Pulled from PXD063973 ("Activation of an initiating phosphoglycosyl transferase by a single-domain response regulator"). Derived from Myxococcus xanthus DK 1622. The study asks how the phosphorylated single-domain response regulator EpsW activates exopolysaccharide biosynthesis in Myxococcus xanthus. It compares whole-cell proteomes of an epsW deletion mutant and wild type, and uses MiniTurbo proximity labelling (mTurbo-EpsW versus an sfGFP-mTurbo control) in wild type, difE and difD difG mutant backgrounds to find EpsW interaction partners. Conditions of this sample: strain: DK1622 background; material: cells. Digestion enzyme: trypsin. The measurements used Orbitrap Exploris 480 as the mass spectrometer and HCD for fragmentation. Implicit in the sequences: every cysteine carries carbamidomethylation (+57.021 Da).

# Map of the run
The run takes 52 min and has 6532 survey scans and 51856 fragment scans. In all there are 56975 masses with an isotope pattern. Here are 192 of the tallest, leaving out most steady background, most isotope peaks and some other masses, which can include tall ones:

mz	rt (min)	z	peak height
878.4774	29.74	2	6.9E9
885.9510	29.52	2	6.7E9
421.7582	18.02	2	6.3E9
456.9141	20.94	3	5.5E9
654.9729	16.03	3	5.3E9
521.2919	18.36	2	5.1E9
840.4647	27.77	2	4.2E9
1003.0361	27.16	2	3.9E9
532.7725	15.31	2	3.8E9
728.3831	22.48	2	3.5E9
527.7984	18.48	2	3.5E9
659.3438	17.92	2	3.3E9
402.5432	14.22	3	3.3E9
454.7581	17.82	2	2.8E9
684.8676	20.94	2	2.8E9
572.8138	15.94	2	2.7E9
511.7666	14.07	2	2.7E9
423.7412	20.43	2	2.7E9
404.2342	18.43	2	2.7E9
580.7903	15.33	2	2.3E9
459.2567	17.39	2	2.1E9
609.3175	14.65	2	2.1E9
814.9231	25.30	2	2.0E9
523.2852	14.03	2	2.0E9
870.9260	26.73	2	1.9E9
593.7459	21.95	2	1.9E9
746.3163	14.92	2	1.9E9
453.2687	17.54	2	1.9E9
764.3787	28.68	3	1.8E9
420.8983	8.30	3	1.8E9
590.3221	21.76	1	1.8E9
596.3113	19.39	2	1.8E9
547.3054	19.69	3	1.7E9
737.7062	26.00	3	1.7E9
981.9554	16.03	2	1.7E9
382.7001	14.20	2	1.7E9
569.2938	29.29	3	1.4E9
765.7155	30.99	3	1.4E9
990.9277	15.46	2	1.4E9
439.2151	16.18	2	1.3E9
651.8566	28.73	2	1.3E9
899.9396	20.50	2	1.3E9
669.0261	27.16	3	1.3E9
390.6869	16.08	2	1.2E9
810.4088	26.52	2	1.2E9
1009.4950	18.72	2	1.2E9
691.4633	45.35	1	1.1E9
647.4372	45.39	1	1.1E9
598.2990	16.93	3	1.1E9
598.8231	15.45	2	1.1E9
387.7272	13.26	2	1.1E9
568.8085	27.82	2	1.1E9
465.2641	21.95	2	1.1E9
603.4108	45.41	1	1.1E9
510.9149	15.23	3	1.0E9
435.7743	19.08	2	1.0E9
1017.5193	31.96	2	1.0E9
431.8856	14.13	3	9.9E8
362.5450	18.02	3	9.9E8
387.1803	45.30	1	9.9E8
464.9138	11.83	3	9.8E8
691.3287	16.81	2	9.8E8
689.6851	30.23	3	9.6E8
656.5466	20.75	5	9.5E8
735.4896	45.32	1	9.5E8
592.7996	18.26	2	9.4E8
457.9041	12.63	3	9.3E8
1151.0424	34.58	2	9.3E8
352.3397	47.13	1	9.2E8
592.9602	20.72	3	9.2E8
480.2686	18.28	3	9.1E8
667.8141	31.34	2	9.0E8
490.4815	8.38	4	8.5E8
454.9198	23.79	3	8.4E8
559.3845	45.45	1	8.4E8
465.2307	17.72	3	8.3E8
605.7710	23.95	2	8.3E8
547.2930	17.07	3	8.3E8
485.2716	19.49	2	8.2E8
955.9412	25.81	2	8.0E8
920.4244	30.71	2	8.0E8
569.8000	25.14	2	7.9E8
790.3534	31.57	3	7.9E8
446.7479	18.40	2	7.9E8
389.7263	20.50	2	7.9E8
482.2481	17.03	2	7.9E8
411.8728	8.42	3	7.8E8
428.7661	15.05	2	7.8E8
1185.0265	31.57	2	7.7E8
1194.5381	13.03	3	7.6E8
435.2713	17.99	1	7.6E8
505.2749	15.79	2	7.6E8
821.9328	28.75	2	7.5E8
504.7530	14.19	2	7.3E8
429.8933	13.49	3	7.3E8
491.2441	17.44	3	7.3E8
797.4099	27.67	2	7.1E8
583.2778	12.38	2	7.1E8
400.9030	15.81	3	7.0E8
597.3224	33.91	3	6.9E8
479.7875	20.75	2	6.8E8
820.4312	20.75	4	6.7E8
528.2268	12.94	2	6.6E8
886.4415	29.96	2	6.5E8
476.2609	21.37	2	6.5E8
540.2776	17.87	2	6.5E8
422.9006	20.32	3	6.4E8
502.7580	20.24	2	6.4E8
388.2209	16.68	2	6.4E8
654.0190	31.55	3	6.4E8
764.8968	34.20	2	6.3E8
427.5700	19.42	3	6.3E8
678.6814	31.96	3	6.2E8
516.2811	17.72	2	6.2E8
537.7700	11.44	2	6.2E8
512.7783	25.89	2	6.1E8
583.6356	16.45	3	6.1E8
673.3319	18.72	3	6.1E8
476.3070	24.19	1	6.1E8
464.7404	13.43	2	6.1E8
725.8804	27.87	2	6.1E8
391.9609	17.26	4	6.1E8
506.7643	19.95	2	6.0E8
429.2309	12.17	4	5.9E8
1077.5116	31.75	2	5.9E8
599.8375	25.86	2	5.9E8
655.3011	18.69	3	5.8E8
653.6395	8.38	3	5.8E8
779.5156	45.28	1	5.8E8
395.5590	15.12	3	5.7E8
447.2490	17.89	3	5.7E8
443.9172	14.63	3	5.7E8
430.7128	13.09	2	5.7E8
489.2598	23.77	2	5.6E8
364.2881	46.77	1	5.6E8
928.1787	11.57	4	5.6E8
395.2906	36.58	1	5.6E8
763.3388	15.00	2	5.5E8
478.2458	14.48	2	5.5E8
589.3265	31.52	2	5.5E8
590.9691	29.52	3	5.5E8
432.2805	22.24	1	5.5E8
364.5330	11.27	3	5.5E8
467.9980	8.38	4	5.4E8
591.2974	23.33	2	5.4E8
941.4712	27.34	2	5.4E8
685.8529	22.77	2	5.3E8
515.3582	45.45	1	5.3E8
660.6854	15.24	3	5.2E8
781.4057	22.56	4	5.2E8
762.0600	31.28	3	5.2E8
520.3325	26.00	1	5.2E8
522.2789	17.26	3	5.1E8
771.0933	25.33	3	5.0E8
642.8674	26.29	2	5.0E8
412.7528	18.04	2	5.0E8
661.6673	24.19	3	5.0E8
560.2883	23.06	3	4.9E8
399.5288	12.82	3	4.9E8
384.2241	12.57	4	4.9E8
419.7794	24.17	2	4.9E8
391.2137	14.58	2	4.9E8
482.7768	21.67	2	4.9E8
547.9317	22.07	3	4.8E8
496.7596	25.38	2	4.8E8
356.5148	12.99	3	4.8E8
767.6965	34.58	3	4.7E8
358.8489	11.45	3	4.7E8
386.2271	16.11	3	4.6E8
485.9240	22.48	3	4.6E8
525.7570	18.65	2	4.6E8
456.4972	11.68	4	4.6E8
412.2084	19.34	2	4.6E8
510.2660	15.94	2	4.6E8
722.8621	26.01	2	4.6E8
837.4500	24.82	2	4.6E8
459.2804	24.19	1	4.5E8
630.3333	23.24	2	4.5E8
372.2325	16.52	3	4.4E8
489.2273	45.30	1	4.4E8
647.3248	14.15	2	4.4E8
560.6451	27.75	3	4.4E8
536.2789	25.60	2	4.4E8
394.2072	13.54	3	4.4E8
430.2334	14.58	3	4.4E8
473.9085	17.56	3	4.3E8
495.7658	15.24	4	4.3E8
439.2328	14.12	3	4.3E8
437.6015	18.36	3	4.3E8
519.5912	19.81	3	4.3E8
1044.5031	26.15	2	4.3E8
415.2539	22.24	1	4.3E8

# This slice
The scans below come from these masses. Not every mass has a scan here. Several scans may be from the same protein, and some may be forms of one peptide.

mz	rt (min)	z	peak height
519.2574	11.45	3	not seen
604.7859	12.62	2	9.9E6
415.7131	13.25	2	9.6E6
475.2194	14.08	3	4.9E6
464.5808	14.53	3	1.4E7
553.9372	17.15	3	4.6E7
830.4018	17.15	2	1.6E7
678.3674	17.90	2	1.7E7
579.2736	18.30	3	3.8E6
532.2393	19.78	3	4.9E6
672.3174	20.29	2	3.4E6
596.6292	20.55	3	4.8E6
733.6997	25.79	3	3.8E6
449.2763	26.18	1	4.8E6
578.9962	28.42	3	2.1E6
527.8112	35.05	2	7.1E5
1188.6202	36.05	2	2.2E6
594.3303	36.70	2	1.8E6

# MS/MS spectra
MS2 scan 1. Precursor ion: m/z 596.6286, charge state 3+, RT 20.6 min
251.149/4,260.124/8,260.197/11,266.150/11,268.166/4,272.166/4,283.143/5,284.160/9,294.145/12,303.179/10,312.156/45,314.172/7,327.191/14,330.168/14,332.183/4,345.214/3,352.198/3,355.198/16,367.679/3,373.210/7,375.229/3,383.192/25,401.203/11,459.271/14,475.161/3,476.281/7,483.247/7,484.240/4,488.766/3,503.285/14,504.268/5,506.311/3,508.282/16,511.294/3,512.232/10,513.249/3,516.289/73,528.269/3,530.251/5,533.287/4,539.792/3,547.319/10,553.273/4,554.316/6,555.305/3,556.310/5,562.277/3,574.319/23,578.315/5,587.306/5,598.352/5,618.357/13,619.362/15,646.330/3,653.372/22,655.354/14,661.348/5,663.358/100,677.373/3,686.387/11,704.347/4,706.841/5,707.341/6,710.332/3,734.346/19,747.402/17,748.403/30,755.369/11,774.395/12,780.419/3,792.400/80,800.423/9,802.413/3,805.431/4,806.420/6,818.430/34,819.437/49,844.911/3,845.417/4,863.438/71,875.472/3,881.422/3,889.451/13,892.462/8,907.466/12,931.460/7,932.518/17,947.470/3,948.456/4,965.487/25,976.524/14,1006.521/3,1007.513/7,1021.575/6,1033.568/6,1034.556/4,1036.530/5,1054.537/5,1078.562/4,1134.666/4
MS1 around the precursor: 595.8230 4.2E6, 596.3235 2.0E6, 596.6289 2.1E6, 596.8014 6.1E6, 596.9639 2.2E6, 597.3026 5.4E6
Putative peptide: VGVLHGEGGTFCAGADLK
Confidence in the match: good
Protein: Enoyl-CoA hydratase/isomerase family protein (MXAN_2034, Q1DAR0)
Fragment ions: y2+ +LK 260.197 | y3+ +D 375.229 | y5+ +GA 503.285 | y6+ +A 574.319 | y7+ +C 734.346 | y7++ 367.679 | y8+ +F 881.422 | y14++ 710.332 | y17++ +GVL 844.911 | b5+ 506.311 | b9+ 806.420 | b10+ +T 907.466 | b11+ +F 1054.537 | b15++ 707.341 | y6-H2O+ 556.310 | b10-H2O+ 889.451 | b11-H2O+ 1036.530 | y17++ 13C 845.417
Likely co-fragmented peptide: ESLAEFGGVQR/2 at m/z 596.80, with y2+ 303.179 | b3+ 330.168 | b4+ 401.203 | y4+ 459.271 | y5+ 516.289 | b5+ 530.251 | y6+ 663.358 | y7+ 792.400 | y8+ 863.438 | y9+ 976.524

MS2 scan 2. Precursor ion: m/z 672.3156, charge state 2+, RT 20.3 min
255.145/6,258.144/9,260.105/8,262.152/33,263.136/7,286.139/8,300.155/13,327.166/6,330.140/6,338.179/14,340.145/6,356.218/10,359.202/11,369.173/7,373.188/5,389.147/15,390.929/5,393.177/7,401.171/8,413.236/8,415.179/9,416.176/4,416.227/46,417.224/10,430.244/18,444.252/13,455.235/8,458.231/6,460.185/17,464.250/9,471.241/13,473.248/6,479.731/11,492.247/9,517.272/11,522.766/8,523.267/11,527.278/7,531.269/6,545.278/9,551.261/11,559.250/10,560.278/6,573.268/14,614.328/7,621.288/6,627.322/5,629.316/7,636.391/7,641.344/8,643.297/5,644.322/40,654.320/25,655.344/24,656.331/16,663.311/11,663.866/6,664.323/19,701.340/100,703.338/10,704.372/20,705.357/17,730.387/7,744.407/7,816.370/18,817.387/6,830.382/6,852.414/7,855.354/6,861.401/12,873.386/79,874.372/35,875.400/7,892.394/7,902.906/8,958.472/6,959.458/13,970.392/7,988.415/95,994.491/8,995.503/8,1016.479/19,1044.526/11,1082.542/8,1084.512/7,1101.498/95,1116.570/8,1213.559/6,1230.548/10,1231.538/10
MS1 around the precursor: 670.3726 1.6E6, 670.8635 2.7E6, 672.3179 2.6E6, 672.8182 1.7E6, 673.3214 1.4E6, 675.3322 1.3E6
Putative peptide: LELDGDGPMGPSR
Confidence in the match: firm
Protein: Enoyl-CoA hydratase/isomerase family protein (MXAN_2034, Q1DAR0)
Fragment ions: y2+ +SR 262.152 | y3+ +P 359.202 | y4+ +G 416.227 | y6+ +PM 644.322 | y7+ +G 701.340 | y8+ +D 816.370 | y9+ +G 873.386 | y10+ +D 988.415 | y11+ +L 1101.498 | y11++ 551.261 | y12+ +E 1230.548 | b3+ +LEL 356.218 | b4+ +D 471.241 | b6+ +GD 643.297 | y10-H2O+ 970.392 | precursor-H2O++ 663.311 | internal-LDG 286.139

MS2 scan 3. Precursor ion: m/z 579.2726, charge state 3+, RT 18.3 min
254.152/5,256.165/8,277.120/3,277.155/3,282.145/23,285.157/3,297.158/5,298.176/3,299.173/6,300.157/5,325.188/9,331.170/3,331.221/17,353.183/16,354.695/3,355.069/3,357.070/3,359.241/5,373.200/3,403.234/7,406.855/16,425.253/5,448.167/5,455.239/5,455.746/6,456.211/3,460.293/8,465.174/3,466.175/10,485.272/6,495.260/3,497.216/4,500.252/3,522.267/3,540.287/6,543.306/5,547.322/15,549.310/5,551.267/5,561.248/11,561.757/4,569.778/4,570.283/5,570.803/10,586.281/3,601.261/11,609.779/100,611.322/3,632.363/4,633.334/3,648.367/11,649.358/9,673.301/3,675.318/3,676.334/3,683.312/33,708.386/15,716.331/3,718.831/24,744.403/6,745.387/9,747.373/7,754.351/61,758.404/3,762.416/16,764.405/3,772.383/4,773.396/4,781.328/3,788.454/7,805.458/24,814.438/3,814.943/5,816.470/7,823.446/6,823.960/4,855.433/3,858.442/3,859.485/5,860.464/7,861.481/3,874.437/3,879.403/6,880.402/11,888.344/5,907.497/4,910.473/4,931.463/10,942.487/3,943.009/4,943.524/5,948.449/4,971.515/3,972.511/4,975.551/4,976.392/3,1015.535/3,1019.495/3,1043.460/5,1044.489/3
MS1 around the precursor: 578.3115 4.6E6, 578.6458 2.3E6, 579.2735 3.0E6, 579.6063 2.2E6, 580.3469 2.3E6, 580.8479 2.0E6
Putative peptide: EVAAFPQACMNADRR
Confidence in the match: firm
Protein: Enoyl-CoA hydratase/isomerase family protein (MXAN_2034, Q1DAR0)
Fragment ions: y2+ +RR 331.221 | y9++ 561.248 | y10++ +P 609.779 | y11++ +F 683.312 | y12++ +A 718.831 | y13++ +A 754.351 | b3+ +EVA 300.157 | y10-NH3++ 601.261 | b3-H2O+ 282.145 | b4-H2O+ 353.183 | b5-H2O+ 500.252 | internal-PQA 297.158

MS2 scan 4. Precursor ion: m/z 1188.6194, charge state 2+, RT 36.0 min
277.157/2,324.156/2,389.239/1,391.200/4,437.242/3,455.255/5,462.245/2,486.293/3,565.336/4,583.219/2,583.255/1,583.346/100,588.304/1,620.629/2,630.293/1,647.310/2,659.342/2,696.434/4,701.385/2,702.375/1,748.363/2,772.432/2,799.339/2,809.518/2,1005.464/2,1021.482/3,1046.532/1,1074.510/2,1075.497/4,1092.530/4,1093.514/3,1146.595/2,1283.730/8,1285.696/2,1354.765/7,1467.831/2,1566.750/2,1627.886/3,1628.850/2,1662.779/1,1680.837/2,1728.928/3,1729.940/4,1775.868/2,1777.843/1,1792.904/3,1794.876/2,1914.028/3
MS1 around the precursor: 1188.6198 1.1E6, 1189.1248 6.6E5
Putative peptide: unknown

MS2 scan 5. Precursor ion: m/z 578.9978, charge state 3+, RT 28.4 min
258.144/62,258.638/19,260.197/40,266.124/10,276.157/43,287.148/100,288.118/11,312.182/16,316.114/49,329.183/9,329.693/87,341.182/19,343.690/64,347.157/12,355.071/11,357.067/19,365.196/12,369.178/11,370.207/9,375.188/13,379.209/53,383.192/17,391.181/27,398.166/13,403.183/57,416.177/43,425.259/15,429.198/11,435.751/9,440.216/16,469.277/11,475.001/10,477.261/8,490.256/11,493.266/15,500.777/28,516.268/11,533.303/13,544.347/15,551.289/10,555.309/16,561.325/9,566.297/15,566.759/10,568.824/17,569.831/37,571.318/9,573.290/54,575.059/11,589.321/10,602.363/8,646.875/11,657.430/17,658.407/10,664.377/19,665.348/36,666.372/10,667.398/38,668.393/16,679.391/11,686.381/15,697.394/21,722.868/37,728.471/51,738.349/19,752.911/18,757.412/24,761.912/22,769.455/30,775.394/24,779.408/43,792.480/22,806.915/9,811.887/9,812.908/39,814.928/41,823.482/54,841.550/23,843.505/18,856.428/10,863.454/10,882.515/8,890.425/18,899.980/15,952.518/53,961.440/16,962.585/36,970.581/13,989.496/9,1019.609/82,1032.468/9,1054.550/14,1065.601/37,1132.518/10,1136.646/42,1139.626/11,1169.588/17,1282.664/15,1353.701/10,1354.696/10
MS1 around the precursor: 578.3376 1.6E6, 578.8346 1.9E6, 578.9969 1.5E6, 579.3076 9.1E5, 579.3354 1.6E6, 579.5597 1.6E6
Putative peptide: VLETGVALEGVEIIHR
Confidence in the match: firm
Protein: histidine kinase (MXAN_6971, Q1CWY7)
Fragment ions: y2+ +HR 312.182 | y3+ +I 425.259 | y5+ +EI 667.398 | y7+ +GV 823.482 | y8+ +E 952.518 | y9+ +L 1065.601 | y9++ 533.303 | y10+ +A 1136.646 | y10++ 568.824 | y12++ +GV 646.875 | y13++ +T 697.394 | y14++ +E 761.912 | y14-H2O++ 752.911
Likely co-fragmented peptide: HGAHLGIALDGDADRLIVVDEK/4 at m/z 579.31, with b3+ 266.124 | y2+ 276.157 | y3+ 391.181 | b4+ 403.183 | b5+ 516.268 | b6+ 573.290 | y5+ 589.321 | b8+ 757.412

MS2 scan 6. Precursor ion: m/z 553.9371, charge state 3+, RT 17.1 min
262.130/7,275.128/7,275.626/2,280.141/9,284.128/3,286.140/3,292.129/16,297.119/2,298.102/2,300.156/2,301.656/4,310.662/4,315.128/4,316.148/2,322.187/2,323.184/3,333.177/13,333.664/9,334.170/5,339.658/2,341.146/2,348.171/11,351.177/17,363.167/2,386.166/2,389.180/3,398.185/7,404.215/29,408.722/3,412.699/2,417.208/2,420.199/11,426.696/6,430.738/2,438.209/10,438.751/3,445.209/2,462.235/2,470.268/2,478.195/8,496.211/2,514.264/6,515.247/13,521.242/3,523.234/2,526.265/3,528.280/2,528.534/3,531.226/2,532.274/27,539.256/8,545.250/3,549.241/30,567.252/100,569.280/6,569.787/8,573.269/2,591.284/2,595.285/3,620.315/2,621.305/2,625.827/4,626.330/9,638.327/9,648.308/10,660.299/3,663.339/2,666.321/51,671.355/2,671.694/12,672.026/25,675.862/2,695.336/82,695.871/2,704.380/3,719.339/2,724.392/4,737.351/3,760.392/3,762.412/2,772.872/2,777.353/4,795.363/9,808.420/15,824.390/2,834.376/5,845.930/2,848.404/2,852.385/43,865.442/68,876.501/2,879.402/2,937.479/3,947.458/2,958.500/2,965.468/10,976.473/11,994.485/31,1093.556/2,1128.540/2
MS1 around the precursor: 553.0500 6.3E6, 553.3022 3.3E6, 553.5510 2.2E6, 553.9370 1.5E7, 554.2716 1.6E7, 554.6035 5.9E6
Putative peptide: HAAASEVEGLYQADAK
Confidence in the match: firm
Protein: Acetyl-CoA carboxylase, biotin carboxylase (accC, Q1DG58)
Fragment ions: y3+ +DAK 333.177 | y4+ +A 404.215 | y5+ +Q 532.274 | y6+ +Y 695.336 | y6++ 348.171 | y7+ +L 808.420 | y8+ +G 865.442 | y9+ +E 994.485 | y10+ +V 1093.556 | b3+ +HAA 280.141 | b4+ +A 351.177 | b5+ +S 438.209 | b6+ +E 567.252 | b6++ 284.128 | b7+ +V 666.321 | b7++ 333.664 | b8+ +E 795.363 | b8++ 398.185 | b9+ +G 852.385 | b9++ 426.696 | b10+ +L 965.468 | b11+ +Y 1128.540 | y3-NH3+ 316.148 | y5-H2O+ 514.264 | y5-NH3+ 515.247 | y6-NH3++ 339.658 | y9-H2O+ 976.473 | b3-H2O+ 262.130 | b5-H2O+ 420.199 | b6-H2O+ 549.241 | b6-H2O++ 275.128 | b7-H2O+ 648.308 | b8-H2O+ 777.353 | b8-H2O++ 389.180 | b9-H2O+ 834.376 | b10-H2O+ 947.458 | a4+ 323.184 | a6+ 539.256 | a7+ 638.327 | a9+ 824.390 | a10+ 937.479 | internal-VEG 286.140 | internal-YQ 292.129 | internal-EGL 300.156 | internal-QAD 315.128 | internal-YQA 363.167 | internal-QADA 386.166 | internal-GLYQ 462.235 | internal-YQAD 478.195

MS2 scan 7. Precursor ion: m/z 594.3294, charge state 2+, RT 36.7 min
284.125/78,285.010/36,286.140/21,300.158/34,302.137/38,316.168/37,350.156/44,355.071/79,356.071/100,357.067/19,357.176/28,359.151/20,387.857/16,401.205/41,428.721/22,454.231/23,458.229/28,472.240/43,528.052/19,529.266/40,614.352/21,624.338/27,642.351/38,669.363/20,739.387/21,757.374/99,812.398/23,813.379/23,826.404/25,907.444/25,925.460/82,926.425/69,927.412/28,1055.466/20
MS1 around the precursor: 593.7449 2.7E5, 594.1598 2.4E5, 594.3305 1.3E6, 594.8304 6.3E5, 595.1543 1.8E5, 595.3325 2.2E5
Putative peptide: LADTAGLDVSLL
Confidence in the match: firm
Protein: Acetyl-CoA carboxylase, biotin carboxylase (accC, Q1DG58)
Fragment ions: b3+ +LAD 300.158 | b4+ +T 401.205 | b5+ +A 472.240 | b6+ +G 529.266 | b7+ +L 642.351 | b8+ +D 757.374 | b5-H2O+ 454.231 | b7-H2O+ 624.338 | b10-H2O+ 925.460 | a7+ 614.352 | internal-DVS-H2O 284.125 | internal-GLD 286.140 | internal-DVS 302.137 | internal-AGLD 357.176

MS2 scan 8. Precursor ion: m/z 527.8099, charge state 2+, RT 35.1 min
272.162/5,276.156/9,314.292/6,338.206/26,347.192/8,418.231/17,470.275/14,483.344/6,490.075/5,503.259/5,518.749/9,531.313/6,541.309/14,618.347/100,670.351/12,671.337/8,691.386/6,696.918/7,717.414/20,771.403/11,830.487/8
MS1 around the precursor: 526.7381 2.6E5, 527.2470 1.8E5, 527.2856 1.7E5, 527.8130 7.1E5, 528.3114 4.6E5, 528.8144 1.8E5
Putative peptide: (pyro)-QLLVSLAAEK
Confidence in the match: firm
Protein: Acetyl-CoA carboxylase, biotin carboxylase (accC, Q1DG58)
Fragment ions: y2+ +EK 276.156 | y3+ +A 347.192 | y4+ +A 418.231 | y5+ +L 531.313 | y6+ +S 618.347 | y7+ +V 717.414 | y8+ +L 830.487 | b3+ +(pyro)-QLL 338.206 | internal-SLA 272.162

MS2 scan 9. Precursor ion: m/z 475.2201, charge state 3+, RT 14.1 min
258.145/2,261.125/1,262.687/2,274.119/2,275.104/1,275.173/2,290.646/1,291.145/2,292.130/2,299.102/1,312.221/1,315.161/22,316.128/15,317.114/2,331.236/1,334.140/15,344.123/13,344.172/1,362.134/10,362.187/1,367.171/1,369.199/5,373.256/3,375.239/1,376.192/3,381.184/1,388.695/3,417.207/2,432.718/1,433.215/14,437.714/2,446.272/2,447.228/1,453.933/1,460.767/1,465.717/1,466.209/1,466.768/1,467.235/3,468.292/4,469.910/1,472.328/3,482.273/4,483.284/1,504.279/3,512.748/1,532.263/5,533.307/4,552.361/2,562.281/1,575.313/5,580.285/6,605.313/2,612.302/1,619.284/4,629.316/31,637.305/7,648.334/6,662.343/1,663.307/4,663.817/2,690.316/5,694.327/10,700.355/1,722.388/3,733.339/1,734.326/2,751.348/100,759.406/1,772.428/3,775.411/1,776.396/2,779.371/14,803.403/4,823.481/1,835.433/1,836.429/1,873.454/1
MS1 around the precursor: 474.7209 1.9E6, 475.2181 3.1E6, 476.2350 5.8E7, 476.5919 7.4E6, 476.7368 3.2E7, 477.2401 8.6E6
Putative peptide: unassigned

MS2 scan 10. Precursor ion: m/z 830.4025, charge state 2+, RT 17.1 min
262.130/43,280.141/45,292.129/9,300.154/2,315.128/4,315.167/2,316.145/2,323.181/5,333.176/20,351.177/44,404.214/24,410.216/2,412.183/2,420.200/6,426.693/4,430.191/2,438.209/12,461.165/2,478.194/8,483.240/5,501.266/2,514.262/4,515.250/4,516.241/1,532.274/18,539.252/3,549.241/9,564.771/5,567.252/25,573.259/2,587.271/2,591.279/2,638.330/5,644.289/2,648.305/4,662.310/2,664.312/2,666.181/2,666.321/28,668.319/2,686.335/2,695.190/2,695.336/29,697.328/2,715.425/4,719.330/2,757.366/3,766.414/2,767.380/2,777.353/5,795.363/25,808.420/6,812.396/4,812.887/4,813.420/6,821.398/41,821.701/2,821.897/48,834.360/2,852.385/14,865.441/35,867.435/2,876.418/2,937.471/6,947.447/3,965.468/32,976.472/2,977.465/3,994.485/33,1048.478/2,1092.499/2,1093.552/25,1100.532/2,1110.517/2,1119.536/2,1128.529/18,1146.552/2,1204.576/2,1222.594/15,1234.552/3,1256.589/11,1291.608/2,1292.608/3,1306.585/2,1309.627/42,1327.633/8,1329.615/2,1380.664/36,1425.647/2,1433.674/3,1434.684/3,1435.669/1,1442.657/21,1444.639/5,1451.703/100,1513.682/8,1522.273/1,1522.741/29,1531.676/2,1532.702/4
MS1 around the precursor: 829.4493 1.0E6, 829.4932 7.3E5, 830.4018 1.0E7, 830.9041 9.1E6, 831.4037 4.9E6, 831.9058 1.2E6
Same neutral mass as scan 6, at another charge and at about the same time. Shared peaks include scan 6's y3+, y4+, y5+, y6+, y7+, y8+, y9+ and y10+.
Putative peptide: HAAASEVEGLYQADAK
Confidence in the match: firm
Protein: Acetyl-CoA carboxylase, biotin carboxylase (accC, Q1DG58)
Fragment ions: y3+ +DAK 333.176 | y4+ +A 404.214 | y5+ +Q 532.274 | y6+ +Y 695.336 | y7+ +L 808.420 | y8+ +G 865.441 | y9+ +E 994.485 | y10+ +V 1093.552 | y11+ +E 1222.594 | y12+ +S 1309.627 | y13+ +A 1380.664 | y14+ +A 1451.703 | y15+ +A 1522.741 | b3+ +HAA 280.141 | b4+ +A 351.177 | b5+ +S 438.209 | b6+ +E 567.252 | b7+ +V 666.321 | b8+ +E 795.363 | b9+ +G 852.385 | b9++ 426.693 | b10+ +L 965.468 | b10++ 483.240 | b11+ +Y 1128.529 | b11++ 564.771 | b12+ +Q 1256.589 | b13+ +A 1327.633 | b13++ 664.312 | b14+ +D 1442.657 | b15+ +A 1513.682 | y3-H2O+ 315.167 | y5-H2O+ 514.262 | y5-NH3+ 515.250 | y9-H2O+ 976.472 | y9-NH3+ 977.465 | y11-H2O+ 1204.576 | y12-H2O+ 1291.608 | y12-NH3+ 1292.608 | y14-NH3+ 1434.684 | b3-H2O+ 262.130 | b5-H2O+ 420.200 | b6-H2O+ 549.241 | b7-H2O+ 648.305 | b8-H2O+ 777.353 | b11-H2O+ 1110.517 | a4+ 323.181 | a5+ 410.216 | a7+ 638.330 | a10+ 937.471 | a11+ 1100.532 | precursor-H2O++ 821.398 | internal-YQ 292.129 | internal-EGL 300.154 | internal-QAD 315.128 | internal-YQAD 478.194 | precursor-H2O++ 13C 821.897

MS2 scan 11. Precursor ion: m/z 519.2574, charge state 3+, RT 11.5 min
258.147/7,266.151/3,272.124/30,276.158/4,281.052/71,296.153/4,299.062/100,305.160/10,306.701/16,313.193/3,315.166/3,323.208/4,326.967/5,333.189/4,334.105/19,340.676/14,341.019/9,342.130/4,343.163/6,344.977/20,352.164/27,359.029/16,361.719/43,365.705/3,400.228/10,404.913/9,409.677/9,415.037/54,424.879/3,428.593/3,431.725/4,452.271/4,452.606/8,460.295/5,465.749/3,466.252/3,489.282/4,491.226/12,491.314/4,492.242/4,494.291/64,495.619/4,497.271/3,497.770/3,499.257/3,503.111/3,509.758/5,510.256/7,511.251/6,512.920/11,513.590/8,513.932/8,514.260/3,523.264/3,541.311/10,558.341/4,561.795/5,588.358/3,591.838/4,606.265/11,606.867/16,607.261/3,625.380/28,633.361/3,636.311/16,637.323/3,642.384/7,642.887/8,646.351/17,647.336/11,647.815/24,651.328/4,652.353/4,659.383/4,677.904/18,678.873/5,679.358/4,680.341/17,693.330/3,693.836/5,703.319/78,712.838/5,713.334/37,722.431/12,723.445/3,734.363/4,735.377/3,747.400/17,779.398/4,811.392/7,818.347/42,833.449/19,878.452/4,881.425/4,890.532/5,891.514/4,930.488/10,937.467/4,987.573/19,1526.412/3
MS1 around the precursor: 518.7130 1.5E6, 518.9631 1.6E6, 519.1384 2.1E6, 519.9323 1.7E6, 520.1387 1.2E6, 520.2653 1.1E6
Putative peptide: GINPDEPVSDEQKK
Confidence in the match: good
Protein: Glycerol-3-phosphate acyltransferase (MXAN_3288, Q1D786)
Fragment ions: y5+ 647.336 | y6+ +S 734.363 | y8+ +PV 930.488 | y8++ 465.749 | y11++ +PDE 636.311 | y12++ +N 693.330 | y4-NH3++ 258.147 | y5-H2O++ 315.166 | y8++ 13C 466.252 | y12++ 13C 693.836
Likely co-fragmented peptide: AEAAPKPPAPPKPQR/3 at m/z 518.96, with b3+ 272.124 | b4+ 343.163 | y3+ 400.228 | y5+ 625.380 | y6+ 722.431 | b9+ 833.449 | y9+ 987.573

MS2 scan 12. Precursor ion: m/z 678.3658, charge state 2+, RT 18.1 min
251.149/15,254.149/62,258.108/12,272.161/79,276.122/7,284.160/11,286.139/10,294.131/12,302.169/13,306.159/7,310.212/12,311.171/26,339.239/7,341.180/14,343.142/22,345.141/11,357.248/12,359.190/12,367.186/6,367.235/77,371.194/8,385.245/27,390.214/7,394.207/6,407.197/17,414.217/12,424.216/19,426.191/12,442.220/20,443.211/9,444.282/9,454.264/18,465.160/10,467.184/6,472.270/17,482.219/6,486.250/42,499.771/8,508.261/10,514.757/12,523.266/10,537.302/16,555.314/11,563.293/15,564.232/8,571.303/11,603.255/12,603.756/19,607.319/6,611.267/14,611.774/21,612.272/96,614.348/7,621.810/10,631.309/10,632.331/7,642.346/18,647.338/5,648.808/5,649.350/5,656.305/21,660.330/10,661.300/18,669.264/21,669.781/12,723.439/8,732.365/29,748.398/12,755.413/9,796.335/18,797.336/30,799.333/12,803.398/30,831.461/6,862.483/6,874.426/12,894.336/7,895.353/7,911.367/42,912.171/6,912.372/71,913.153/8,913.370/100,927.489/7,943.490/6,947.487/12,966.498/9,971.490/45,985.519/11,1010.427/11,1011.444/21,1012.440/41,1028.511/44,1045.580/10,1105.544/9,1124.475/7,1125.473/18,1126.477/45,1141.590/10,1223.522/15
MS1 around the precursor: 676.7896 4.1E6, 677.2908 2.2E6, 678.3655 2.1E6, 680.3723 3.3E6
Putative peptide: LTLGPAATEQQAR
Confidence in the match: firm
Protein: Glycerol-3-phosphate acyltransferase (MXAN_3288, Q1D786)
Fragment ions: y5+ 631.309 | y6+ +T 732.365 | y7+ +A 803.398 | y8+ +A 874.426 | y9+ +P 971.490 | y9++ 486.250 | y10+ +G 1028.511 | y10++ 514.757 | y11+ +L 1141.590 | y11++ 571.303 | b4+ 385.245 | b3-H2O+ 310.212 | b4-H2O+ 367.235 | a4+ 357.248

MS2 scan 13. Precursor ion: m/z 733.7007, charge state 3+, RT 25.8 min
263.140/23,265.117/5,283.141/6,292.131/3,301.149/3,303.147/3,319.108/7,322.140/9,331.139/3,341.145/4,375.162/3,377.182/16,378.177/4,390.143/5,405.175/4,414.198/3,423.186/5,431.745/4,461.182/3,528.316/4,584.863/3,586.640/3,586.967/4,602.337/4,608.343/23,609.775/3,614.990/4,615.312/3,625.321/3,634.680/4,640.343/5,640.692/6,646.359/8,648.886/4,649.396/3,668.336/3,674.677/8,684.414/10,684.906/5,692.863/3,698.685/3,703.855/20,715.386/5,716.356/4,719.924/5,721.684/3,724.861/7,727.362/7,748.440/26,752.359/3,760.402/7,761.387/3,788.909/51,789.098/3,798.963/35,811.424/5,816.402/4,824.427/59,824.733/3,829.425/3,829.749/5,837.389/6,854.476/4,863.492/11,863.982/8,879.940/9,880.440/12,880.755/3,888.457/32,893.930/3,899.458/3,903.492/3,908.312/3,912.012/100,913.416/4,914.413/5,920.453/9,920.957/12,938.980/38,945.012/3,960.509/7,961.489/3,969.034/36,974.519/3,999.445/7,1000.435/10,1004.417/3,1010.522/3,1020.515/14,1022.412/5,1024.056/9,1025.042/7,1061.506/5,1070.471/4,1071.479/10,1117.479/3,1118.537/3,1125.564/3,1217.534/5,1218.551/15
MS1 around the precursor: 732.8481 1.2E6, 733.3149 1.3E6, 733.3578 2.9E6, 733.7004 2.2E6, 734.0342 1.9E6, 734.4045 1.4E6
Putative peptide: SAYTQAGLGTEEALRQEFAR with an M+1 precursor
Confidence in the match: good
Protein: Enoyl-CoA hydratase/isomerase family protein (MXAN_2034, Q1DAR0)
Fragment ions: y12++ 703.855 | y13++ +L 760.402 | y14++ +G 788.909 | y15++ +A 824.427 | y16++ +Q 888.457 | y17++ +T 938.980 | y18++ +Y 1020.515 | b3+ +SAY 322.140 | b4+ +T 423.186 | y16-NH3++ 879.940 | b4-H2O+ 405.175 | precursor-H2O+++ 727.362 | internal-TQA-H2O 283.141 | internal-TQA 301.149 | y16-NH3++ 13C 880.440

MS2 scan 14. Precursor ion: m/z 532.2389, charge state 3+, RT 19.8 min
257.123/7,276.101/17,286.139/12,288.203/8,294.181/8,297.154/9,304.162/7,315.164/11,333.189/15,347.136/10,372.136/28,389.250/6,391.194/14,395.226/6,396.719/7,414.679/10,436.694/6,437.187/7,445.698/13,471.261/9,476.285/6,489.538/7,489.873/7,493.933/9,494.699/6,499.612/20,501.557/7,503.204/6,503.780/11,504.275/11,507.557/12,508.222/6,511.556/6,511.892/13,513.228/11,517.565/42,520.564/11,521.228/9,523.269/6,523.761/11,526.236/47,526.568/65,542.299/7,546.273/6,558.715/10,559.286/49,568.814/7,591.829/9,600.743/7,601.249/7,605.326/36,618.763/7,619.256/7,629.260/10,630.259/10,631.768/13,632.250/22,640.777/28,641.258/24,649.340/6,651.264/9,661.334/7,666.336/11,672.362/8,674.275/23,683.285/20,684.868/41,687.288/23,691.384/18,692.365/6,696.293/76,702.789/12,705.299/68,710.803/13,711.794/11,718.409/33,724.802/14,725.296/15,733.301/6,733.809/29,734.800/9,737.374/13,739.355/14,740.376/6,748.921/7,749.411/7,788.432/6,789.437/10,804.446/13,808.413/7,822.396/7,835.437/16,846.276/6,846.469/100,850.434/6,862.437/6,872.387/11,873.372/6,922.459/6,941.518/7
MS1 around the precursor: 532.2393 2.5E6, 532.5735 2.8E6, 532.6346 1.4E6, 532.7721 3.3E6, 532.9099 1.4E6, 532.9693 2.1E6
Putative peptide: unidentified

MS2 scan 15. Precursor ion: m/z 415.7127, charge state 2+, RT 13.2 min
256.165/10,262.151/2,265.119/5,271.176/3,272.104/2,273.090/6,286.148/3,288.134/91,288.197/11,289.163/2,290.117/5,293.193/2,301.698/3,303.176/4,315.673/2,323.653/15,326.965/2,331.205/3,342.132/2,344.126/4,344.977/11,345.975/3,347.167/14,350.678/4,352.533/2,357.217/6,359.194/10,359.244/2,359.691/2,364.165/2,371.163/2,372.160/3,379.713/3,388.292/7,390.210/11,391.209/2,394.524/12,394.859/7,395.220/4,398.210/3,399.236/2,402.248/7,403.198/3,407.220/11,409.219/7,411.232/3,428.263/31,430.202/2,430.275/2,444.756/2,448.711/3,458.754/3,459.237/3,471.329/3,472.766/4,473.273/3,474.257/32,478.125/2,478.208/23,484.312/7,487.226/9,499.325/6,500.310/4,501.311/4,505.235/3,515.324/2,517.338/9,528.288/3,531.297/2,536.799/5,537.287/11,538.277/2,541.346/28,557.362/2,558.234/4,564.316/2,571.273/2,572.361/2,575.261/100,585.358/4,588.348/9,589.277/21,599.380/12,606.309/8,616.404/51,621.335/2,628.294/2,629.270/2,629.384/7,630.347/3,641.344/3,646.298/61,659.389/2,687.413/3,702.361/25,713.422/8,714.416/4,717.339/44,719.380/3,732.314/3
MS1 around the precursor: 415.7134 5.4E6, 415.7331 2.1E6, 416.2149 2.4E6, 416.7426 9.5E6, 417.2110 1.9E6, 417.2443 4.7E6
Putative peptide: LAAPMDGR
Confidence in the match: firm
Protein: Acetyl-CoA carboxylase, biotin carboxylase (accC, Q1DG58)
Fragment ions: y3+ +DGR 347.167 | y4+ +M 478.208 | y5+ +P 575.261 | y5++ 288.134 | y6+ +A 646.298 | y6++ 323.653 | y7+ +A 717.339 | b3+ +LAA 256.165 | y5-NH3+ 558.234 | y6-NH3+ 629.270 | internal-PMD 344.126

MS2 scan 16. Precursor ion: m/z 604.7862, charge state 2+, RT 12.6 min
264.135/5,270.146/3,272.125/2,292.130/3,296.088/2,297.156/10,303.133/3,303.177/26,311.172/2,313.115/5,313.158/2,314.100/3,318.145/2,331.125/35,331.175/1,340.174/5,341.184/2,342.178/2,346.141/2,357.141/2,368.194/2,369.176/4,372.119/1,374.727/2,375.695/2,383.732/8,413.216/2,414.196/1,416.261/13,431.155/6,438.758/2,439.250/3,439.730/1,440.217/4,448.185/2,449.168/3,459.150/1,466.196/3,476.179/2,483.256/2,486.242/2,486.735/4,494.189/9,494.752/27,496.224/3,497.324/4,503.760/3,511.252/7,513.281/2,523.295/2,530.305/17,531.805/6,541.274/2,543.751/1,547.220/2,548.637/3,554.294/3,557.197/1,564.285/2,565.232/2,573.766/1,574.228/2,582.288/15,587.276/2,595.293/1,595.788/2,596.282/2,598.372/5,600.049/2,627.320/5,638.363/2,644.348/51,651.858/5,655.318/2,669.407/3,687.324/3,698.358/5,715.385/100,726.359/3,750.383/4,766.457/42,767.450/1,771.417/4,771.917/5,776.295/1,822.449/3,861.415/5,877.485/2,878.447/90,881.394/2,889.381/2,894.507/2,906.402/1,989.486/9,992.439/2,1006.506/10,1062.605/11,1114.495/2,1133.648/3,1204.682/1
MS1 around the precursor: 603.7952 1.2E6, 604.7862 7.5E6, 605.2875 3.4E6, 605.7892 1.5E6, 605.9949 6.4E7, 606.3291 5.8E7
Putative peptide: no reliable match

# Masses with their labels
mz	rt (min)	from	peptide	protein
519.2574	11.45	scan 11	GINPDEPVSDEQKK	Glycerol-3-phosphate acyltransferase (Q1D786)
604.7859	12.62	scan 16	not assigned	-
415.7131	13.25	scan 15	LAAPMDGR	accC
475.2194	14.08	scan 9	not assigned	-
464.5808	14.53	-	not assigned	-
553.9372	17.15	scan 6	HAAASEVEGLYQADAK	accC
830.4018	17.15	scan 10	HAAASEVEGLYQADAK	accC
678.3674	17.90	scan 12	LTLGPAATEQQAR	Glycerol-3-phosphate acyltransferase (Q1D786)
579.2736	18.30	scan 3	EVAAFPQACMNADRR	Enoyl-CoA hydratase/isomerase family protein (Q1DAR0)
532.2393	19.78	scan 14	not assigned	-
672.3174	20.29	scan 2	LELDGDGPMGPSR	Enoyl-CoA hydratase/isomerase family protein (Q1DAR0)
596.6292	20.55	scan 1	VGVLHGEGGTFCAGADLK	Enoyl-CoA hydratase/isomerase family protein (Q1DAR0)
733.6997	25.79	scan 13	SAYTQAGLGTEEALRQEFAR with an M+1 precursor	Enoyl-CoA hydratase/isomerase family protein (Q1DAR0)
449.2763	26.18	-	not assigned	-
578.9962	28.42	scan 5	VLETGVALEGVEIIHR	histidine kinase (Q1CWY7)
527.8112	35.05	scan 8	(pyro)-QLLVSLAAEK	accC
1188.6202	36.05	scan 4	not assigned	-
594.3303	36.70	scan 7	LADTAGLDVSLL	accC

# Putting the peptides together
- Scans 1, 2, 3 and 13: 4 peptides of Enoyl-CoA hydratase/isomerase family protein (MXAN_2034, Q1DAR0). These scans cover residues 48-65, 75-87 and 192-226 of its 253 residues.
- Scans 6, 7, 8, 10 and 15: 4 peptides of Acetyl-CoA carboxylase, biotin carboxylase (accC, Q1DG58). These scans cover residues 446-461, 478-489, 593-600 and 653-662 of its 664 residues.
- Scans 11 and 12: 2 peptides of Glycerol-3-phosphate acyltransferase (MXAN_3288, Q1D786). These scans cover residues 525-538 and 825-837 of its 851 residues.